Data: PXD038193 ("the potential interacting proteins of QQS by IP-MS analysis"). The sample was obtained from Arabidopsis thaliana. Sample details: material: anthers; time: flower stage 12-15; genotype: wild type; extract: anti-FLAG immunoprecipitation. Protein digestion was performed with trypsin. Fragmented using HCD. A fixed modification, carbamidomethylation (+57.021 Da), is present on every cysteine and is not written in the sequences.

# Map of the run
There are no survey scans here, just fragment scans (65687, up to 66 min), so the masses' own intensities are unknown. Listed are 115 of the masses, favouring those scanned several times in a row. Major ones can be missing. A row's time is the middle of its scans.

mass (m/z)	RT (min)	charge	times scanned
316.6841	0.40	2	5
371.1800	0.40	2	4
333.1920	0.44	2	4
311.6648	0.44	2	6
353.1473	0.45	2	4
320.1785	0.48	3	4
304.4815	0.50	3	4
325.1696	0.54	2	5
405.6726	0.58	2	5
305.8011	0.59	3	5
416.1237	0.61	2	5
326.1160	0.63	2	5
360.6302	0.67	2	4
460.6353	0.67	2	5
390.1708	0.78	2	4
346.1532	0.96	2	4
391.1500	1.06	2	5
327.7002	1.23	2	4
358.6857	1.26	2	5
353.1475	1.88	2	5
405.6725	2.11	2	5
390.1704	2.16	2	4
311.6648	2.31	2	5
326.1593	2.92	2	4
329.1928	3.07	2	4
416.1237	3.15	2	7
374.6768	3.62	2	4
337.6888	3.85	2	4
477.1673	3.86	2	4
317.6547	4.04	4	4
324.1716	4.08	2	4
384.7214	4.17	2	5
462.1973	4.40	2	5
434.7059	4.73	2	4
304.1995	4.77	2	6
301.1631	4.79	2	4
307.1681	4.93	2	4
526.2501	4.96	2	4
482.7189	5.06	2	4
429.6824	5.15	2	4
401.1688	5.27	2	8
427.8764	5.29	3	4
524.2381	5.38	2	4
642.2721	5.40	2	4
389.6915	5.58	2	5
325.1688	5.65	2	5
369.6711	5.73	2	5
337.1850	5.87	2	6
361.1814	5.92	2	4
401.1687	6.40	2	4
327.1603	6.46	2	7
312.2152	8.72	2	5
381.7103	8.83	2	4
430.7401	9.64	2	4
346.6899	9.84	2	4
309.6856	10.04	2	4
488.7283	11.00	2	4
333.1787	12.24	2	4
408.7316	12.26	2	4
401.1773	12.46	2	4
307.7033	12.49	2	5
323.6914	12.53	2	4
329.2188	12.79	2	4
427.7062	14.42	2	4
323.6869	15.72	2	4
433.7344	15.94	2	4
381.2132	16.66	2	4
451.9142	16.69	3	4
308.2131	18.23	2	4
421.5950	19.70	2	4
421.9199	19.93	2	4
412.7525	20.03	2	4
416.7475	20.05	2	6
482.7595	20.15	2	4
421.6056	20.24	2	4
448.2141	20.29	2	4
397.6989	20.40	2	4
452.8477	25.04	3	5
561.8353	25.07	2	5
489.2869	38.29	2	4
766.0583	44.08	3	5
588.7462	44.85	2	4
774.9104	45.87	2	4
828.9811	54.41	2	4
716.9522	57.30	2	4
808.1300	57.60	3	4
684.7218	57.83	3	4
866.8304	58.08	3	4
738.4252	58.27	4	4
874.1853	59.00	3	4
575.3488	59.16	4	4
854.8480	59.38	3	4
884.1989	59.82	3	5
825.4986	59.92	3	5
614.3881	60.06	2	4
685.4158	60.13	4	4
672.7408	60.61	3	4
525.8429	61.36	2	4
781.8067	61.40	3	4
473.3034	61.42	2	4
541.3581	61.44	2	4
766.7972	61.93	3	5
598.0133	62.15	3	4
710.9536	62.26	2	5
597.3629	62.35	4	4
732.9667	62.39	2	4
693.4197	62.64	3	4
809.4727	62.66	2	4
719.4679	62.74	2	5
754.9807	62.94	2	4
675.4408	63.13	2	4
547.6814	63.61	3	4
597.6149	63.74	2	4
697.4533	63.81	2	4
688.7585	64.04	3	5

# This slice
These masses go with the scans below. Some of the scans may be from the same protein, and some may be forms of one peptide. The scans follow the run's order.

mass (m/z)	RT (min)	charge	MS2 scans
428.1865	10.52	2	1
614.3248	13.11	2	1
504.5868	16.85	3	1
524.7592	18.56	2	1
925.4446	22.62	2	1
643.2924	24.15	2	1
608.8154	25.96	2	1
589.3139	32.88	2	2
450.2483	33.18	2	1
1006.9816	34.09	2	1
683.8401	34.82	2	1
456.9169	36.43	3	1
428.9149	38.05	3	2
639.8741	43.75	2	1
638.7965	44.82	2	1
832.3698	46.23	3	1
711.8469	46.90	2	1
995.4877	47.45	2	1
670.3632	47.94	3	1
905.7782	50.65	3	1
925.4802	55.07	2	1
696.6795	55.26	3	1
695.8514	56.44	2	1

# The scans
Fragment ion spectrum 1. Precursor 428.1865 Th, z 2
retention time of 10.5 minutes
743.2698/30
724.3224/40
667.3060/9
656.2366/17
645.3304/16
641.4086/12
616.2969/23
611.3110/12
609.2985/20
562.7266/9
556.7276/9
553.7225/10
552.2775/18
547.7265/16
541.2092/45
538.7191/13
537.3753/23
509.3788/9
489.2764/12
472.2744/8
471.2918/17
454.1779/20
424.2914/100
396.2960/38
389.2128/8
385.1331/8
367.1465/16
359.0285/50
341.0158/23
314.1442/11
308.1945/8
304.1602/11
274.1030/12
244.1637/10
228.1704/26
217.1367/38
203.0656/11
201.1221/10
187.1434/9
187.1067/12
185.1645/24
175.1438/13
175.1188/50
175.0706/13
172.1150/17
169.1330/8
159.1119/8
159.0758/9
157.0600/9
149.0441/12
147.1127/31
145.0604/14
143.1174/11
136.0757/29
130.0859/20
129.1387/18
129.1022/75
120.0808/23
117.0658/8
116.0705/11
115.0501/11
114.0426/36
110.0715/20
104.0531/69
Best candidate: MGDYVDR
Estimated confidence: good, 90%
From: Serine/threonine-protein phosphatase PP2A-3 catalytic subunit (PP2A3, Q07100) (or a close relative)
Identified fragments: 104.05 M immonium, 136.08 Y immonium, 175.12 y1, 389.21 y3, 552.28 y4, 667.31 y5, 724.32 y6

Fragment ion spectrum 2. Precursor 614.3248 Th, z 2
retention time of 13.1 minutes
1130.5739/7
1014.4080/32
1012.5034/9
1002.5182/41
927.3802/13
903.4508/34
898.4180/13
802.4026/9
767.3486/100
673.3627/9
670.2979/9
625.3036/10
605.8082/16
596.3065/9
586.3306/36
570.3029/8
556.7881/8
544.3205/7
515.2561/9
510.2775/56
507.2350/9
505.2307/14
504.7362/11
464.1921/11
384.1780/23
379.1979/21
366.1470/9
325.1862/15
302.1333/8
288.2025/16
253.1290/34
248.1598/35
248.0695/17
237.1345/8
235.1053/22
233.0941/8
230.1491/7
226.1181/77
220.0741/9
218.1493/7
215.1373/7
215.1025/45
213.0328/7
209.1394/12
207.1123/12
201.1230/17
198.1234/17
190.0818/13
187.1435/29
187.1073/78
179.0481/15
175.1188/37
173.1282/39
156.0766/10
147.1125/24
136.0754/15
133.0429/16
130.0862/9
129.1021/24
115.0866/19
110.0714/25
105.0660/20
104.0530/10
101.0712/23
Best candidate: PQVTEEQIQR
Estimated confidence: good, 90%
From: UDP-glucose 6-dehydrogenase 3 (UGD3, Q9LF33) (or a close relative)
Identified fragments: 101.07 Q immonium, 175.12 y1, 198.12 a2, 226.12 b2, 325.19 b3, 544.32 y4, 556.79 y9-H2O++, 605.81 precursor-NH3++, 673.36 y5, 802.40 y6, 903.45 y7, 1002.52 y8, 1130.57 y9

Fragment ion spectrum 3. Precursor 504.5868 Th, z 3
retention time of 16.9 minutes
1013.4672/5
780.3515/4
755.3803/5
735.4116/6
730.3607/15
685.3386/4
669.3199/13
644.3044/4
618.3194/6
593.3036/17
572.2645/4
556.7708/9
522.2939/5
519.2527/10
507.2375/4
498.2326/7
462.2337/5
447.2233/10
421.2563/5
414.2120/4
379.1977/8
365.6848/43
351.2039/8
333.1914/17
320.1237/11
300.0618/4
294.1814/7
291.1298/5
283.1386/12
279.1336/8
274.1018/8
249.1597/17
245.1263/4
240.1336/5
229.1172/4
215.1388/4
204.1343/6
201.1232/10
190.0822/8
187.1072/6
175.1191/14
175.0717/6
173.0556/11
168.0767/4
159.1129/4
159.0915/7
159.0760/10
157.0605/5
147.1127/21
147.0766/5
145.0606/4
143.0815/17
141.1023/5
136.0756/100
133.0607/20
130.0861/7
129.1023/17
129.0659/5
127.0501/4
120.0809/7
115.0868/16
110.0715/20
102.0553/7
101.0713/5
Best candidate: AAASVVEEHVSGAER
Estimated confidence: firm, 99%
From: Branched-chain-amino-acid aminotransferase 1, mitochondrial (BCAT1, Q93Y32)
Identified fragments: 102.06 E immonium, 110.07 H immonium, 115.09 a2, 143.08 b2, 175.12 y1, 283.14 b4-H2O, 414.21 y4-H2O, 498.23 y9-H2O++, 507.24 y9++, 519.25 y5, 556.77 y10++, 618.32 y6, 669.32 b14++, 685.34 y13++, 755.38 y7, 1013.47 y9

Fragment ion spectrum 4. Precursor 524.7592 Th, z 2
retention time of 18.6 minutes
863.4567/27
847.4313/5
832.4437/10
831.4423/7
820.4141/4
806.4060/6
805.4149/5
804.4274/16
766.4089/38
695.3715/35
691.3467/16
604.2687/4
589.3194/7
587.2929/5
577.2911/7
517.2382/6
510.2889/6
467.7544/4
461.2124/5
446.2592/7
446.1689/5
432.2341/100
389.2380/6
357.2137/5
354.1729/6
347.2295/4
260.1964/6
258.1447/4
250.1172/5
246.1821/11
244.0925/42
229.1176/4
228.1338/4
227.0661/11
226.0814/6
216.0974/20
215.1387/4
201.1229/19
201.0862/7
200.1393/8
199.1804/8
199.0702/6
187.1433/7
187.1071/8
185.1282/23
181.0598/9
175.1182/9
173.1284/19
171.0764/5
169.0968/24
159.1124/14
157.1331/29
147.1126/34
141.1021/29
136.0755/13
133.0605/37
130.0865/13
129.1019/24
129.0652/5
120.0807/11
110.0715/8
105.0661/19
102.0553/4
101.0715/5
Best candidate: DQINMAEVK selected as M+1
Estimated confidence: good, 90%
From: Phosphatidylserine decarboxylase proenzyme 3 (PSD3, A4GNA8) (or a close relative)
Identified fragments: 101.07 Q immonium, 102.06 E immonium, 129.10 y1-H2O, 130.09 y1-NH3, 147.11 y1, 216.10 a2, 226.08 b2-H2O, 227.07 b2-NH3, 244.09 b2, 246.18 y2, 357.21 y3-H2O, 446.17 int. NMAE, 446.26 y4, 577.29 y5, 691.35 y6, 804.43 y7

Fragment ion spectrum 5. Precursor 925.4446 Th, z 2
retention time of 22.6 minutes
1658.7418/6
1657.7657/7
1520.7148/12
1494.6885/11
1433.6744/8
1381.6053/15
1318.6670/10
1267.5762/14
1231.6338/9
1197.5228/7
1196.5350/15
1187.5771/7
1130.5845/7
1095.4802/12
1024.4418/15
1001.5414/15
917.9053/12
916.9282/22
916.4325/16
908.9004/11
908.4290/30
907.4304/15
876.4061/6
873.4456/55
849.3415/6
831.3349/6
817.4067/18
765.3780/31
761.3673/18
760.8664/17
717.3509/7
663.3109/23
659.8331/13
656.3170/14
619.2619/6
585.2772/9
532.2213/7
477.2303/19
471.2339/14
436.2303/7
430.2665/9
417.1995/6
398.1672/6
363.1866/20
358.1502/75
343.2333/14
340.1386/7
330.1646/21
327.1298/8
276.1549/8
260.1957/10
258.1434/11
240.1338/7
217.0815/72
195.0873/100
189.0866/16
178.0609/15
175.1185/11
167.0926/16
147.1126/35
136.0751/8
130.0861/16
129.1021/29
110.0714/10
Best candidate: SEISDSTEKPIWNSEK
Estimated confidence: firm, 99%
From: Phosphatidylserine decarboxylase proenzyme 3 (PSD3, A4GNA8)
Identified fragments: 129.10 y1-H2O, 130.09 y1-NH3, 147.11 y1, 189.09 a2, 217.08 b2, 258.14 y2-H2O, 276.15 y2, 330.16 b3, 363.19 y3, 417.20 b4, 477.23 y4, 532.22 b5, 585.28 b11-H2O++, 619.26 b6, 659.83 y11++, 663.31 y5, 717.35 y12++, 760.87 y13++, 761.37 y13++ iso1, 817.41 y14++, 831.33 b8-H2O, 849.34 b8, 873.45 y7, 916.43 precursor-H2O++, 916.93 precursor-NH3++, 1001.54 y8, 1130.58 y9, 1187.58 b11, 1231.63 y10, 1318.67 y11, 1433.67 y12, 1520.71 y13

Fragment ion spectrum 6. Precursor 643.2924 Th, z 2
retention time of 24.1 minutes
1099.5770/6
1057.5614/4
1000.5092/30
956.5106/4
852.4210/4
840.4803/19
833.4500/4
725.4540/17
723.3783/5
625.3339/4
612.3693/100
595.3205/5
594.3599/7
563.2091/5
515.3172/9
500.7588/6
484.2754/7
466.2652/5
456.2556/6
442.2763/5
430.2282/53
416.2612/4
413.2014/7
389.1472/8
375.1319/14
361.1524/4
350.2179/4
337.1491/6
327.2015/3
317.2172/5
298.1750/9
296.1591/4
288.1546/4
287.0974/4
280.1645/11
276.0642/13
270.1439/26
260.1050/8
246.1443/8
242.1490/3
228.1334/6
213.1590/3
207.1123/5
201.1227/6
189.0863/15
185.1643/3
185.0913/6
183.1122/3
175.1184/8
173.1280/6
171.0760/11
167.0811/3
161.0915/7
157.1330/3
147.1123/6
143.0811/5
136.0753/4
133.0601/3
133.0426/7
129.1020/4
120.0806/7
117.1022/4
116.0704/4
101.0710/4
Best candidate: DGNFEQGYLSR
Estimated confidence: good, 90%
From: Branched-chain-amino-acid aminotransferase 1, mitochondrial (BCAT1, Q93Y32)
Identified fragments: 101.07 Q immonium, 120.08 F immonium, 136.08 Y immonium, 175.12 y1, 287.10 b3, 563.21 b5, 595.32 y5, 723.38 y6, 852.42 y7

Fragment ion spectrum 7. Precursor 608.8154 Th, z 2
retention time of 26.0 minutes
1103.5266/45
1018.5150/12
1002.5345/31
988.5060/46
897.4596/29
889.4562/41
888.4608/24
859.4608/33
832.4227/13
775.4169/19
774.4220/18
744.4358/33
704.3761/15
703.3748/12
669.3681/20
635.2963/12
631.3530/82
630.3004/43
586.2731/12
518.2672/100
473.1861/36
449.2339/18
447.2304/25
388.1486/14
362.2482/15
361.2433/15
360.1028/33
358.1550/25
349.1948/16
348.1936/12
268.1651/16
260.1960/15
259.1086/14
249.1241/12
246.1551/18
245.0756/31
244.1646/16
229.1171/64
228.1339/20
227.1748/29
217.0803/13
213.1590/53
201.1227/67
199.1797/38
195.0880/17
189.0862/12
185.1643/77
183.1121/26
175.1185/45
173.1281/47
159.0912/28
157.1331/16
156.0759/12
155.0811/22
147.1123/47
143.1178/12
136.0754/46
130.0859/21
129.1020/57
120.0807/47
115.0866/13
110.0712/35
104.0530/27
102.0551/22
Best candidate: IDEDLLANSAR
Estimated confidence: firm, 99%
From: Phosphatidylserine decarboxylase proenzyme 3 (PSD3, A4GNA8)
Identified fragments: 102.06 E immonium, 175.12 y1, 201.12 a2, 229.12 b2, 246.16 y2, 358.16 b3, 360.10 int. DED, 447.23 y4, 473.19 b4, 518.27 y5, 586.27 b5, 631.35 y6, 744.44 y7, 859.46 y8, 988.51 y9, 1103.53 y10

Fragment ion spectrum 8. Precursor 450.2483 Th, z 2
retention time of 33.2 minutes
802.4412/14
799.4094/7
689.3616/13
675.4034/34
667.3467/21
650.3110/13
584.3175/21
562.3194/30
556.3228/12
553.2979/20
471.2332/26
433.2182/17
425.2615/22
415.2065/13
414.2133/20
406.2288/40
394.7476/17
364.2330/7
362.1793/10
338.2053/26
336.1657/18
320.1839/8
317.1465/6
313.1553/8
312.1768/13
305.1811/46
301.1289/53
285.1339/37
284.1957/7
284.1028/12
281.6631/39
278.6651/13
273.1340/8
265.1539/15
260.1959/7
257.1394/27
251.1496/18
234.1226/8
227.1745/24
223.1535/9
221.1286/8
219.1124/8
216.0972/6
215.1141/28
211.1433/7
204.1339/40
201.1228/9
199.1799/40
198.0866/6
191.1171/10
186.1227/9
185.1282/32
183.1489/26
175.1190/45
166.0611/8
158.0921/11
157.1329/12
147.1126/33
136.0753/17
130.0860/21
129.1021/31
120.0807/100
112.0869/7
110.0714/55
Best candidate: PLDQWLK
Estimated confidence: tentative, 55%
From: UDP-glucose 6-dehydrogenase 3 (UGD3, Q9LF33), if the peptide is right
Identified fragments: 129.10 y1-H2O, 130.09 y1-NH3, 147.11 y1, 183.15 a2, 211.14 b2, 260.20 y2, 556.32 y4-H2O, 689.36 y5, 802.44 y6

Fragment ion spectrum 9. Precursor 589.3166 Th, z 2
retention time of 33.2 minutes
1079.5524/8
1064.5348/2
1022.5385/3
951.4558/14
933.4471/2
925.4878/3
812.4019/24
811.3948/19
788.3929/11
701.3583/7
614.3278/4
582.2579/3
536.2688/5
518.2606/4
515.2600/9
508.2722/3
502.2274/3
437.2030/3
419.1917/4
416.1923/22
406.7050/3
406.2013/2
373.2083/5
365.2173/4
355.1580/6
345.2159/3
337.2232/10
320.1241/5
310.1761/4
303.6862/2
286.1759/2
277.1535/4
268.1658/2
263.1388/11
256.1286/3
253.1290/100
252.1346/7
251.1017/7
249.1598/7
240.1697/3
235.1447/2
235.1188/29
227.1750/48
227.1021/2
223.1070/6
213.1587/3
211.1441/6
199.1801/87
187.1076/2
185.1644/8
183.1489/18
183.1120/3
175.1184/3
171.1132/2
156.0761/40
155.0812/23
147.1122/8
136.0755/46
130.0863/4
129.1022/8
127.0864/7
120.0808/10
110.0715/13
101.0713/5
Best candidate: ILYSSVVYPH
Estimated confidence: firm, 99%
From: Soluble inorganic pyrophosphatase 3 (PPA3, O82793) (or a close relative)
Identified fragments: 110.07 H immonium, 136.08 Y immonium, 156.08 y1, 187.11 int. SV, 199.18 a2, 223.11 int. YS-CO, 227.18 b2, 235.12 y2-H2O, 235.14 int. VY-CO, 249.16 int. LY-CO, 251.10 int. YS, 253.13 y2, 263.14 int. VY, 268.17 int. SVV-H2O, 277.15 int. LY, 286.18 int. SVV, 373.21 int. SSVV, 416.19 y3, 437.20 int. YSSV, 515.26 y4, 614.33 y5, 701.36 y6, 788.39 y7, 933.45 y8-H2O, 951.46 y8, 1064.53 y9

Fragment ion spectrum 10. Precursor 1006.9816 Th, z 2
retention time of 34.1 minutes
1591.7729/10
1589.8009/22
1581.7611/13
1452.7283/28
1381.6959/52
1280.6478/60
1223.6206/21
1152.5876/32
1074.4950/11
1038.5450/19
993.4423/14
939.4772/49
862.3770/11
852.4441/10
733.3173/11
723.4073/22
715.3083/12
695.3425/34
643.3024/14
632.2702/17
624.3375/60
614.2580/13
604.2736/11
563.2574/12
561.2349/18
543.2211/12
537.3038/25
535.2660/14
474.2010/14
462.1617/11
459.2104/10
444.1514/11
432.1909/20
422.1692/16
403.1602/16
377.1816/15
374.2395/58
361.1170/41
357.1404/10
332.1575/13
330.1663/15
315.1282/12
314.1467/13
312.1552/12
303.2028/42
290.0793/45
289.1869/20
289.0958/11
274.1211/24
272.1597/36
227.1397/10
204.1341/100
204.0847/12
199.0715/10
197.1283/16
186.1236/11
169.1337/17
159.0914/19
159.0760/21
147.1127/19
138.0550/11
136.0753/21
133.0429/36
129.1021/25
Best candidate: SALCEATGANVSEVSYAVGK
Estimated confidence: firm, 99%
From: UDP-glucose 6-dehydrogenase 3 (UGD3, Q9LF33)
Identified fragments: 129.10 y1-H2O, 133.04 C(cam) immonium, 136.08 Y immonium, 147.11 y1, 159.08 b2, 186.12 y2-H2O, 204.13 y2, 272.16 b3, 274.12 int. LC, 290.08 int. CE, 303.20 y3, 361.12 int. CEA, 374.24 y4, 432.19 b4, 462.16 int. CEAT, 474.20 int. ALCE, 537.30 y5, 543.22 b5-H2O, 561.23 b5, 604.27 a6, 614.26 b6-H2O, 624.34 y6, 632.27 b6, 715.31 b7-H2O, 723.41 y7, 733.32 b7, 852.44 y8, 939.48 y9, 1038.55 y10, 1074.50 b11, 1152.59 y11, 1223.62 y12, 1280.65 y13, 1381.70 y14, 1452.73 y15, 1581.76 y16

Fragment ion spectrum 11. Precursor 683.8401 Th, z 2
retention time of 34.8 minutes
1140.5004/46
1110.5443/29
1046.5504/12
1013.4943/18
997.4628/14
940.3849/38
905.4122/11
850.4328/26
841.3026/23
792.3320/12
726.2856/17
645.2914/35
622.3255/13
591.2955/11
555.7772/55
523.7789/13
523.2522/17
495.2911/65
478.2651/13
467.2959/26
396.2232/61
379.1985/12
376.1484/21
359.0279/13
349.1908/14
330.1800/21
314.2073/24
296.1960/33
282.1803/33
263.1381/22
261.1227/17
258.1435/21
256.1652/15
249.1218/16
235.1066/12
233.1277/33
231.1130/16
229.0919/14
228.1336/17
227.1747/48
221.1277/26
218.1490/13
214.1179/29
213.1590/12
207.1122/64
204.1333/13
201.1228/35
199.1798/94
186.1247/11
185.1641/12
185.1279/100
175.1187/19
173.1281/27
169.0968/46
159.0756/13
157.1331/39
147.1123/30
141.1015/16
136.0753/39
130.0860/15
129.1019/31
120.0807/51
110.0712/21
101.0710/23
Best candidate: ILSIVDYDEDGK
Estimated confidence: firm, 99%
From: Phosphatidylserine decarboxylase proenzyme 3 (PSD3, A4GNA8)
Identified fragments: 129.10 y1-H2O, 130.09 y1-NH3, 136.08 Y immonium, 147.11 y1, 186.12 y2-H2O, 199.18 a2, 204.13 y2, 227.17 b2, 296.20 b3-H2O, 314.21 b3, 726.29 y6, 940.38 y8, 1140.50 y10

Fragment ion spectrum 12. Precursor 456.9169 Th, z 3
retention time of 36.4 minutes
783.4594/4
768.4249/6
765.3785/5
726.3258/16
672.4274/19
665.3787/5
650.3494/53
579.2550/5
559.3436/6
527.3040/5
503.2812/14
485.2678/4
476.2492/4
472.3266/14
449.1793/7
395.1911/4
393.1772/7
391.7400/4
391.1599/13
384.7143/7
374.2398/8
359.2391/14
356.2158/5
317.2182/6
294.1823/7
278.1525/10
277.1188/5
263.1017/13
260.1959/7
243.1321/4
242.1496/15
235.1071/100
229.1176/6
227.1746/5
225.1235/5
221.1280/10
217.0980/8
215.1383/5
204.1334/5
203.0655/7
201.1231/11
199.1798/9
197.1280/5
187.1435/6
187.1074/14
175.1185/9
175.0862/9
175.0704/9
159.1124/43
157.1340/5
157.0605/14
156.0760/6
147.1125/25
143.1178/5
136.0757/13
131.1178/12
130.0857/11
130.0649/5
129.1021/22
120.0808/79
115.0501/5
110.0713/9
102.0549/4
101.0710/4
Best candidate: SDLTAIHEIIEK
Estimated confidence: good, 90%
From: Serine/threonine-protein kinase BSK8 (BSK8, Q9FHD7)
Identified fragments: 102.05 E immonium, 110.07 H immonium, 129.10 y1-H2O, 130.09 y1-NH3, 147.11 y1, 175.07 a2, 203.07 b2, 384.71 y6++, 527.30 y9++, 768.42 y6

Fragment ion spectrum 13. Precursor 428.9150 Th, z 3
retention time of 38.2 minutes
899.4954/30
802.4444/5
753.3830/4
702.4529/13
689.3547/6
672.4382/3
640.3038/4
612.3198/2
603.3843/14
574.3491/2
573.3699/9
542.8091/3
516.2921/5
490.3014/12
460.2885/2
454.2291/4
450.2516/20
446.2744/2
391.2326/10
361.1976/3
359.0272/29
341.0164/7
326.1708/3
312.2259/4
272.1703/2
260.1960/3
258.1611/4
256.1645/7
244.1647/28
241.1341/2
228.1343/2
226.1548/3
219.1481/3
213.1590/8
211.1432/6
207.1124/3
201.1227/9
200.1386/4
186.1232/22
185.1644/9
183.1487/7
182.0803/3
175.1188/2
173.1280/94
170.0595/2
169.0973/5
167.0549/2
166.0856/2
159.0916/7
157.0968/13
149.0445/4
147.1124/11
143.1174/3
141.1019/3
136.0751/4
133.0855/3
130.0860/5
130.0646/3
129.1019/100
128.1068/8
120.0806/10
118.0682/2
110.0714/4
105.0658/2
Best candidate: SIGKPLDQWLK
Estimated confidence: firm, 99%
From: UDP-glucose 6-dehydrogenase 3 (UGD3, Q9LF33)
Identified fragments: 129.10 y1-H2O, 130.09 y1-NH3, 147.11 y1, 159.09 W immonium, 173.13 a2, 201.12 b2, 260.20 y2, 326.17 int. PLD, 446.27 y3, 450.25 y7++, 454.23 int. PLDQ, 542.81 y9++, 640.30 int. PLDQW, 689.35 y5, 802.44 y6, 899.50 y7

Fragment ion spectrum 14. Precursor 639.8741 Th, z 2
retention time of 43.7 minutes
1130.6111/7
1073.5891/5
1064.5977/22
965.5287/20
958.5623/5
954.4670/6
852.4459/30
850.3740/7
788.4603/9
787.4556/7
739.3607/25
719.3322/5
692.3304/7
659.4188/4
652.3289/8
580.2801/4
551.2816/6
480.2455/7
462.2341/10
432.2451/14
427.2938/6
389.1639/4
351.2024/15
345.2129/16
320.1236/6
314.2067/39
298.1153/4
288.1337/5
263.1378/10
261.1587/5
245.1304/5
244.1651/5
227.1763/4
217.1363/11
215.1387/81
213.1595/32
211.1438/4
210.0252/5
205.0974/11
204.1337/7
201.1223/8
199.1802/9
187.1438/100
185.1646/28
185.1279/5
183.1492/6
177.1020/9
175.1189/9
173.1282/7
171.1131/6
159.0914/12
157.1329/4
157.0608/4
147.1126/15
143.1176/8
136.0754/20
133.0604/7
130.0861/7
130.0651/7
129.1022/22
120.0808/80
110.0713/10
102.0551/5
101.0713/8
Best candidate: TIVIISTAEFGK
Estimated confidence: good, 90%
From: Phosphatidylserine decarboxylase proenzyme 3 (PSD3, A4GNA8)
Identified fragments: 102.06 E immonium, 120.08 F immonium, 129.10 y1-H2O, 130.09 y1-NH3, 147.11 y1, 173.13 int. IS-CO, 185.16 int. IV-CO, 187.14 a2, 199.18 int. II-CO, 201.12 int. IS, 204.13 y2, 213.16 int. IV, 215.14 b2, 227.18 int. II, 314.21 b3, 351.20 y3, 389.16 int. STAE, 427.29 b4, 462.23 y4-H2O, 480.25 y4, 551.28 y5, 652.33 y6, 739.36 y7, 852.45 y8, 965.53 y9, 1064.60 y10
Probable co-eluting peptide: FGDGLELLSPTK, charge 2, m/z 638.84; its peaks: 205.10 b2, 320.12 b3, 345.21 y3, 432.25 y4, 787.46 y7

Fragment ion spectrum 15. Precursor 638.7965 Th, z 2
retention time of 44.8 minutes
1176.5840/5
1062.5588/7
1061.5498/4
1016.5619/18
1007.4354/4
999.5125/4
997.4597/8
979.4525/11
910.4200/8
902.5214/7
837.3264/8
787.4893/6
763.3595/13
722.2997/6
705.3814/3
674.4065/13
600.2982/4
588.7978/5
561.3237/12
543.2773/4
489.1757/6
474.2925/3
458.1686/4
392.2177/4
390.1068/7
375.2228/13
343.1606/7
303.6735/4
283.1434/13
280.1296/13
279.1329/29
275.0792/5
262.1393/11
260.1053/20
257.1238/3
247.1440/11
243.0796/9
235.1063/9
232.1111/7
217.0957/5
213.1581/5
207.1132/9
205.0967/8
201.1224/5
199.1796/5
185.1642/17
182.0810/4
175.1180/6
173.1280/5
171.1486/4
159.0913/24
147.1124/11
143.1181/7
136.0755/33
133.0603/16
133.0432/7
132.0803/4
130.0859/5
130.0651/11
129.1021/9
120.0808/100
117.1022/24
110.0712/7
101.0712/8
Best candidate: KGDELGYFSFGG
Estimated confidence: firm, 99%
From: Phosphatidylserine decarboxylase proenzyme 3 (PSD3, A4GNA8) (or a close relative)
Identified fragments: 120.08 F immonium, 133.06 y2, 136.08 Y immonium, 280.13 y3, 283.14 b3-H2O, 543.28 b5, 600.30 b6, 763.36 b7, 910.42 b8, 979.45 b9-H2O, 997.46 b9

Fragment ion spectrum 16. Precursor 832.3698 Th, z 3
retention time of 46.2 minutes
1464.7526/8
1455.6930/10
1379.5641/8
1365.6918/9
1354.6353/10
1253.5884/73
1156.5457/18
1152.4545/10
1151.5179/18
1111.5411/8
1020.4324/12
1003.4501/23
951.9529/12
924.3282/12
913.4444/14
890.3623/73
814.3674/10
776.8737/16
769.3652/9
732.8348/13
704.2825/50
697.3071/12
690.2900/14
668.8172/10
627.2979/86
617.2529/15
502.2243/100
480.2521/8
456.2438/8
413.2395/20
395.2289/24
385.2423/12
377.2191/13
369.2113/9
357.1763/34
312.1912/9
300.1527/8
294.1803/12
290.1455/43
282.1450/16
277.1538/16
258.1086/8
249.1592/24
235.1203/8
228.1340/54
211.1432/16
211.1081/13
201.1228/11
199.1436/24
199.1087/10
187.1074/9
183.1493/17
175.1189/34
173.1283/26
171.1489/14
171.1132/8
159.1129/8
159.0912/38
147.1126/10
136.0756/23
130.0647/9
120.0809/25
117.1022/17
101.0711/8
Best candidate: VQEVPHEGPMCDLLWSDPDDR
Estimated confidence: firm, 99%
From: Serine/threonine-protein phosphatase PP2A-3 catalytic subunit (PP2A3, Q07100) (or a close relative)
Identified fragments: 101.07 Q immonium, 159.09 W immonium, 175.12 y1, 211.11 b2-NH3, 228.13 b2, 290.15 y2, 357.18 b3, 456.24 b4, 502.22 y4, 617.25 y5, 690.29 b12++, 704.28 y6, 890.36 y7, 1003.45 y8, 1020.43 y17++, 1379.56 b12

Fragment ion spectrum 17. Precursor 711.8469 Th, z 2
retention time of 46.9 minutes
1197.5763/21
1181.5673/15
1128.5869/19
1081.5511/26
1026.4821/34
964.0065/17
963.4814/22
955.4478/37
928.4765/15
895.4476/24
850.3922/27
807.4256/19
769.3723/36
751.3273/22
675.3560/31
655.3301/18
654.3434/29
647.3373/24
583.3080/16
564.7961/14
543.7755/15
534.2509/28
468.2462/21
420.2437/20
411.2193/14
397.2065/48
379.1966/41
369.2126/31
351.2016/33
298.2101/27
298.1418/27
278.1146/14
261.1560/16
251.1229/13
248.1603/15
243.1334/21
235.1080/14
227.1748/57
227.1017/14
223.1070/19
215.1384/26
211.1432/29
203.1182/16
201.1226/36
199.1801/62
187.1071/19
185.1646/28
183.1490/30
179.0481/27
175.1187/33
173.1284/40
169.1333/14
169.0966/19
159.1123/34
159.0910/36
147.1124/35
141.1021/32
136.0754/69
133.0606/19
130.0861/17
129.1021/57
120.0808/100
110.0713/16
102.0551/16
Best candidate: (pyro)-QVSVAWDAYTATK
Estimated confidence: firm, 99%
From: UDP-glucose 6-dehydrogenase 3 (UGD3, Q9LF33)
Identified fragments: 129.10 y1-H2O, 130.09 y1-NH3, 136.08 Y immonium, 147.11 y1, 159.09 W immonium, 248.16 y2, 298.14 b3, 369.21 a4, 379.20 b4-H2O, 397.21 b4, 420.24 y4, 468.25 b5, 583.31 y5, 654.34 y6, 769.37 y7, 955.45 y8, 1026.48 y9

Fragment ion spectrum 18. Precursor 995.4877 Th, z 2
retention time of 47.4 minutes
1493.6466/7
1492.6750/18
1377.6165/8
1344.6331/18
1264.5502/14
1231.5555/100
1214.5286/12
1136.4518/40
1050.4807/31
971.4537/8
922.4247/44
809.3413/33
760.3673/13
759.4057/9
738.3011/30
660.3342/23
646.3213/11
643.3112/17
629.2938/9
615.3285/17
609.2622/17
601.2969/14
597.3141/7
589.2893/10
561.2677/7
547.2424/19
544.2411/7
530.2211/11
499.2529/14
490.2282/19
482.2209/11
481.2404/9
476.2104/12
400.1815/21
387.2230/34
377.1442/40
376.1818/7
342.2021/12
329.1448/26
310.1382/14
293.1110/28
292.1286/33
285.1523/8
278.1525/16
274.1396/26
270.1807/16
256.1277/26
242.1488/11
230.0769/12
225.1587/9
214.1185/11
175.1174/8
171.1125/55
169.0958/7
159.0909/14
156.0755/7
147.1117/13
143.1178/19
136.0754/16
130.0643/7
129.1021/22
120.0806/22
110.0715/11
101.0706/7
Best candidate: VAVNDFLPSESAHEAIQY
Estimated confidence: good, 90%
From: Soluble inorganic pyrophosphatase 3 (PPA3, O82793)
Identified fragments: 101.07 Q immonium, 110.07 H immonium, 120.08 F immonium, 136.08 Y immonium, 143.12 a2, 171.11 b2, 270.18 b3, 292.13 y2-H2O, 293.11 y2-NH3, 310.14 y2, 329.14 int. VND, 377.14 int. NDF, 400.18 int. AVND, 476.21 int. VNDF, 481.24 b5-H2O, 482.22 b5-NH3, 490.23 int. NDFL, 499.25 b5, 609.26 int. PSESAH, 629.29 b6-NH3, 646.32 b6, 759.41 b7, 760.37 y6, 1214.53 y11-NH3, 1231.56 y11, 1344.63 y12

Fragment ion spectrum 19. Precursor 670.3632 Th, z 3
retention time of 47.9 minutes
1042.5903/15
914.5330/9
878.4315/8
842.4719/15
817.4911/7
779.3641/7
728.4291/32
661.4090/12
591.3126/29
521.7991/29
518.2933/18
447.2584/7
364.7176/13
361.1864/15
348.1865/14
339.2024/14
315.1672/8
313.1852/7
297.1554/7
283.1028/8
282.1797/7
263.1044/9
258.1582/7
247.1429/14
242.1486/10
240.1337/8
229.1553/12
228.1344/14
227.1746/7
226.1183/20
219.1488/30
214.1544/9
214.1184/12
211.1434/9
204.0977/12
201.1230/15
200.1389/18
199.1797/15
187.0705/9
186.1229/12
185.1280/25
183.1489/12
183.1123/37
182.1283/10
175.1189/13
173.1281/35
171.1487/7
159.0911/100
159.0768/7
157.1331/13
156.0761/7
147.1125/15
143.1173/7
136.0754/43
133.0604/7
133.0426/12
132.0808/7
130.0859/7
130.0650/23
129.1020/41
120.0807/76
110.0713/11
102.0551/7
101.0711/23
Best candidate: FVNVSGSLYTVNPIAVNSK
Estimated confidence: firm, 99%
From: Phosphatidylserine decarboxylase proenzyme 3 (PSD3, A4GNA8)
Identified fragments: 120.08 F immonium, 129.10 y1-H2O, 130.09 y1-NH3, 136.08 Y immonium, 147.11 y1, 219.15 a2, 247.14 b2, 282.18 int. PIA, 297.16 int. TVN-H2O, 313.19 int. VNV, 315.17 int. TVN, 348.19 y3, 361.19 b3, 364.72 y7++, 447.26 y4, 518.29 y5, 521.80 y10++, 728.43 y7, 842.47 y8, 1042.59 y10

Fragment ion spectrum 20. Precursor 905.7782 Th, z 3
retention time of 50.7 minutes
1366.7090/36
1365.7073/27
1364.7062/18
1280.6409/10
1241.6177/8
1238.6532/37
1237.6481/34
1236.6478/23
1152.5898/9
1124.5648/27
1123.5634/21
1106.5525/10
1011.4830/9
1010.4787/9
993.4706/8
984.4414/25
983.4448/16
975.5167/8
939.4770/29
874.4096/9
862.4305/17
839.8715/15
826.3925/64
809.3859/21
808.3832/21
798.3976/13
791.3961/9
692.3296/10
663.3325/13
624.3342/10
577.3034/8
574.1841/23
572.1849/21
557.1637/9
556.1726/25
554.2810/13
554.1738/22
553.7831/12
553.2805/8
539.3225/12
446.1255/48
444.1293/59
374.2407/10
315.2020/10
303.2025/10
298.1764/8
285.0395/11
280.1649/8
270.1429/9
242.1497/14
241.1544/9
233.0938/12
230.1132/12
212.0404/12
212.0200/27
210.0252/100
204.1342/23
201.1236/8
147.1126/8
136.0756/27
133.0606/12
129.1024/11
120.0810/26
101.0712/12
Against scan 10, this peptide measures about 702.36 Da heavier. Recurring here: that scan's y1, y2, y3, y4, y6, y9, y11 and y13.
Best candidate: ISSVNAMSALCEATGANVSEVSYAVGK
Estimated confidence: good, 90%
From: UDP-glucose 6-dehydrogenase 3 (UGD3, Q9LF33)
Identified fragments: 129.10 y1-H2O, 136.08 Y immonium, 147.11 y1, 201.12 b2, 204.13 y2, 270.14 b3-H2O, 303.20 y3, 374.24 y4, 624.33 y6, 791.40 y16++, 939.48 y9, 1152.59 y11, 1280.64 y13

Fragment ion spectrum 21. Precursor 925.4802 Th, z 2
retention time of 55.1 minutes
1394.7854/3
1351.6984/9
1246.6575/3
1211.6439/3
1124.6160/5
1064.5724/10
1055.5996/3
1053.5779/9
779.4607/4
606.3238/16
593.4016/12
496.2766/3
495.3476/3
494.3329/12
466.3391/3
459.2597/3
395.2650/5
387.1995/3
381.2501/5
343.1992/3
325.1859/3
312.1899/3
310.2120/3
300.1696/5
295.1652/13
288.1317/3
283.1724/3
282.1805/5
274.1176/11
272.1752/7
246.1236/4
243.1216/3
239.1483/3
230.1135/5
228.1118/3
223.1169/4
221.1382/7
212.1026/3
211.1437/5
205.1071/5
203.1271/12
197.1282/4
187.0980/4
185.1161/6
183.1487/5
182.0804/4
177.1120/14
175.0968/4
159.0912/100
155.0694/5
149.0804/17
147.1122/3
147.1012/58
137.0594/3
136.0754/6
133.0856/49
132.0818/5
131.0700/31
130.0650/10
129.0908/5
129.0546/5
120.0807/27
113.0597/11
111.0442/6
Best candidate: VPIALVGENGNFASWLY
Estimated confidence: firm, 99%
From: ATP synthase subunit O, mitochondrial (At5g13450, Q96251)
Identified fragments: 120.08 F immonium, 136.08 Y immonium, 159.09 W immonium, 182.08 y1, 197.13 b2, 282.18 int. PIA, 295.17 y2, 310.21 b3, 381.25 b4, 387.20 int. SWL, 395.27 int. PIAL, 466.34 a5, 494.33 b5, 593.40 b6, 779.46 b8, 1064.57 b11, 1211.64 b12, 1351.70 b14-H2O

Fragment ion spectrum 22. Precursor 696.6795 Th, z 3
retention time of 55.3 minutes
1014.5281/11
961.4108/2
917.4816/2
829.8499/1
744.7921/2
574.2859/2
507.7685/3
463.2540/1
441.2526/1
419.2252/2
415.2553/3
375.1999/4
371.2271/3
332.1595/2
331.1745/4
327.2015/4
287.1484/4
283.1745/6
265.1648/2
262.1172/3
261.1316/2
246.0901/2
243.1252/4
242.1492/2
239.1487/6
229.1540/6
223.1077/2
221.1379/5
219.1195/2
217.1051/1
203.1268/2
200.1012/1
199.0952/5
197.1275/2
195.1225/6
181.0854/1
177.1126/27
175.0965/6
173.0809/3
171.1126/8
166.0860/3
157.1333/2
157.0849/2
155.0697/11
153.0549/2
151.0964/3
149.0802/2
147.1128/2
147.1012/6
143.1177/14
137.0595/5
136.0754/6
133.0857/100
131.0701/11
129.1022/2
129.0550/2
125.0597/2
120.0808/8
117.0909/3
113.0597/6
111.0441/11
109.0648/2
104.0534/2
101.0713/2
Best candidate: MNSVESAQNIPSFLEFFK
Estimated confidence: good, 90%
From: Phosphatidylserine decarboxylase proenzyme 3 (PSD3, A4GNA8)
Identified fragments: 101.07 Q immonium, 104.05 M immonium, 120.08 F immonium, 129.10 y1-H2O, 147.11 y1, 246.09 b2, 441.25 y3, 507.77 y8++, 917.48 y7, 961.41 b9, 1014.53 y8

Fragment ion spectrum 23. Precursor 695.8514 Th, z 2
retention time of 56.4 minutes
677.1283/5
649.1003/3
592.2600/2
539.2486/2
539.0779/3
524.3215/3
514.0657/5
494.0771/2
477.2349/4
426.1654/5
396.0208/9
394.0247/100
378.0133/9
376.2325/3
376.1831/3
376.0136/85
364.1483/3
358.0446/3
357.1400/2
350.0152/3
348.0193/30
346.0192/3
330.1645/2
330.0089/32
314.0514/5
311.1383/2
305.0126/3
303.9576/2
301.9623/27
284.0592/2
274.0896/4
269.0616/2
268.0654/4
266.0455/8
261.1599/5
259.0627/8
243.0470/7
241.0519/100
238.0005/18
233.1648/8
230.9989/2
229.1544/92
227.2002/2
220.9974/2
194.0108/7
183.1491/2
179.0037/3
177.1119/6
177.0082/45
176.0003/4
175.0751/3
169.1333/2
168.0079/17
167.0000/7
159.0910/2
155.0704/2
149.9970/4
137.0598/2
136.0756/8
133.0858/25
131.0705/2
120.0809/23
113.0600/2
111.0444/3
Best candidate: no peptide assigned

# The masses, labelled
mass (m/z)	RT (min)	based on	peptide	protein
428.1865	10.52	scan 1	MGDYVDR	PP2A3 (or a close relative)
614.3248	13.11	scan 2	PQVTEEQIQR	UGD3 (or a close relative)
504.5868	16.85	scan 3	AAASVVEEHVSGAER	BCAT1
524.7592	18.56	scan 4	DQINMAEVK selected as M+1	PSD3 (or a close relative)
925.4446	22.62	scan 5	SEISDSTEKPIWNSEK	PSD3
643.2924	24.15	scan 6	DGNFEQGYLSR	BCAT1
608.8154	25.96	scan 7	IDEDLLANSAR	PSD3
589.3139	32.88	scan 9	ILYSSVVYPH	PPA3 (or a close relative)
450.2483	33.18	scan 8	PLDQWLK (uncertain)	UGD3, if the peptide is right
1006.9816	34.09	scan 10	SALCEATGANVSEVSYAVGK	UGD3
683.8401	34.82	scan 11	ILSIVDYDEDGK	PSD3
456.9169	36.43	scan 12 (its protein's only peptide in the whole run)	SDLTAIHEIIEK	BSK8 (rests on one peptide)
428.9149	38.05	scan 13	SIGKPLDQWLK	UGD3
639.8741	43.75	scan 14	TIVIISTAEFGK	PSD3
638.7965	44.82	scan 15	KGDELGYFSFGG	PSD3 (or a close relative)
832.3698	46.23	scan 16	VQEVPHEGPMCDLLWSDPDDR	PP2A3 (or a close relative)
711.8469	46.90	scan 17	(pyro)-QVSVAWDAYTATK	UGD3
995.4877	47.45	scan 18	VAVNDFLPSESAHEAIQY	PPA3
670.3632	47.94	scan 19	FVNVSGSLYTVNPIAVNSK	PSD3
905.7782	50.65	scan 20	ISSVNAMSALCEATGANVSEVSYAVGK	UGD3
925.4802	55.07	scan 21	VPIALVGENGNFASWLY	At5g13450
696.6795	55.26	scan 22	MNSVESAQNIPSFLEFFK	PSD3
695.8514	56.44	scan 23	unknown	-

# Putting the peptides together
- Scans 1 and 16: 2 peptides of Serine/threonine-protein phosphatase PP2A-3 catalytic subunit (PP2A3, Q07100). These scans cover residues 87-93 and 190-210 of its 313 residues. Each could also come from a close relative.
- Scans 2, 10, 13, 17 and 20: 5 peptides of UDP-glucose 6-dehydrogenase 3 (UGD3, Q9LF33). These scans cover residues 227-253, 365-374, 399-411 and 464-474 of its 480 residues. 1 of the peptides could also come from a close relative. Scan 8 may belong here too.
- Scans 3 and 6: 2 peptides of Branched-chain-amino-acid aminotransferase 1, mitochondrial (BCAT1, Q93Y32). These scans cover residues 30-44 and 75-85 of its 384 residues.
- Scans 4, 5, 7, 11, 14, 15, 19 and 22: 8 peptides of Phosphatidylserine decarboxylase proenzyme 3 (PSD3, A4GNA8). These scans cover residues 84-99, 183-194, 378-404, 508-526, 537-548, 574-585 and 599-609 of its 635 residues. 2 of the peptides could also come from a close relative.
- Scans 9 and 18: 2 peptides of Soluble inorganic pyrophosphatase 3 (PPA3, O82793). These scans cover residues 81-90 and 184-201 of its 216 residues. 1 of the peptides could also come from a close relative.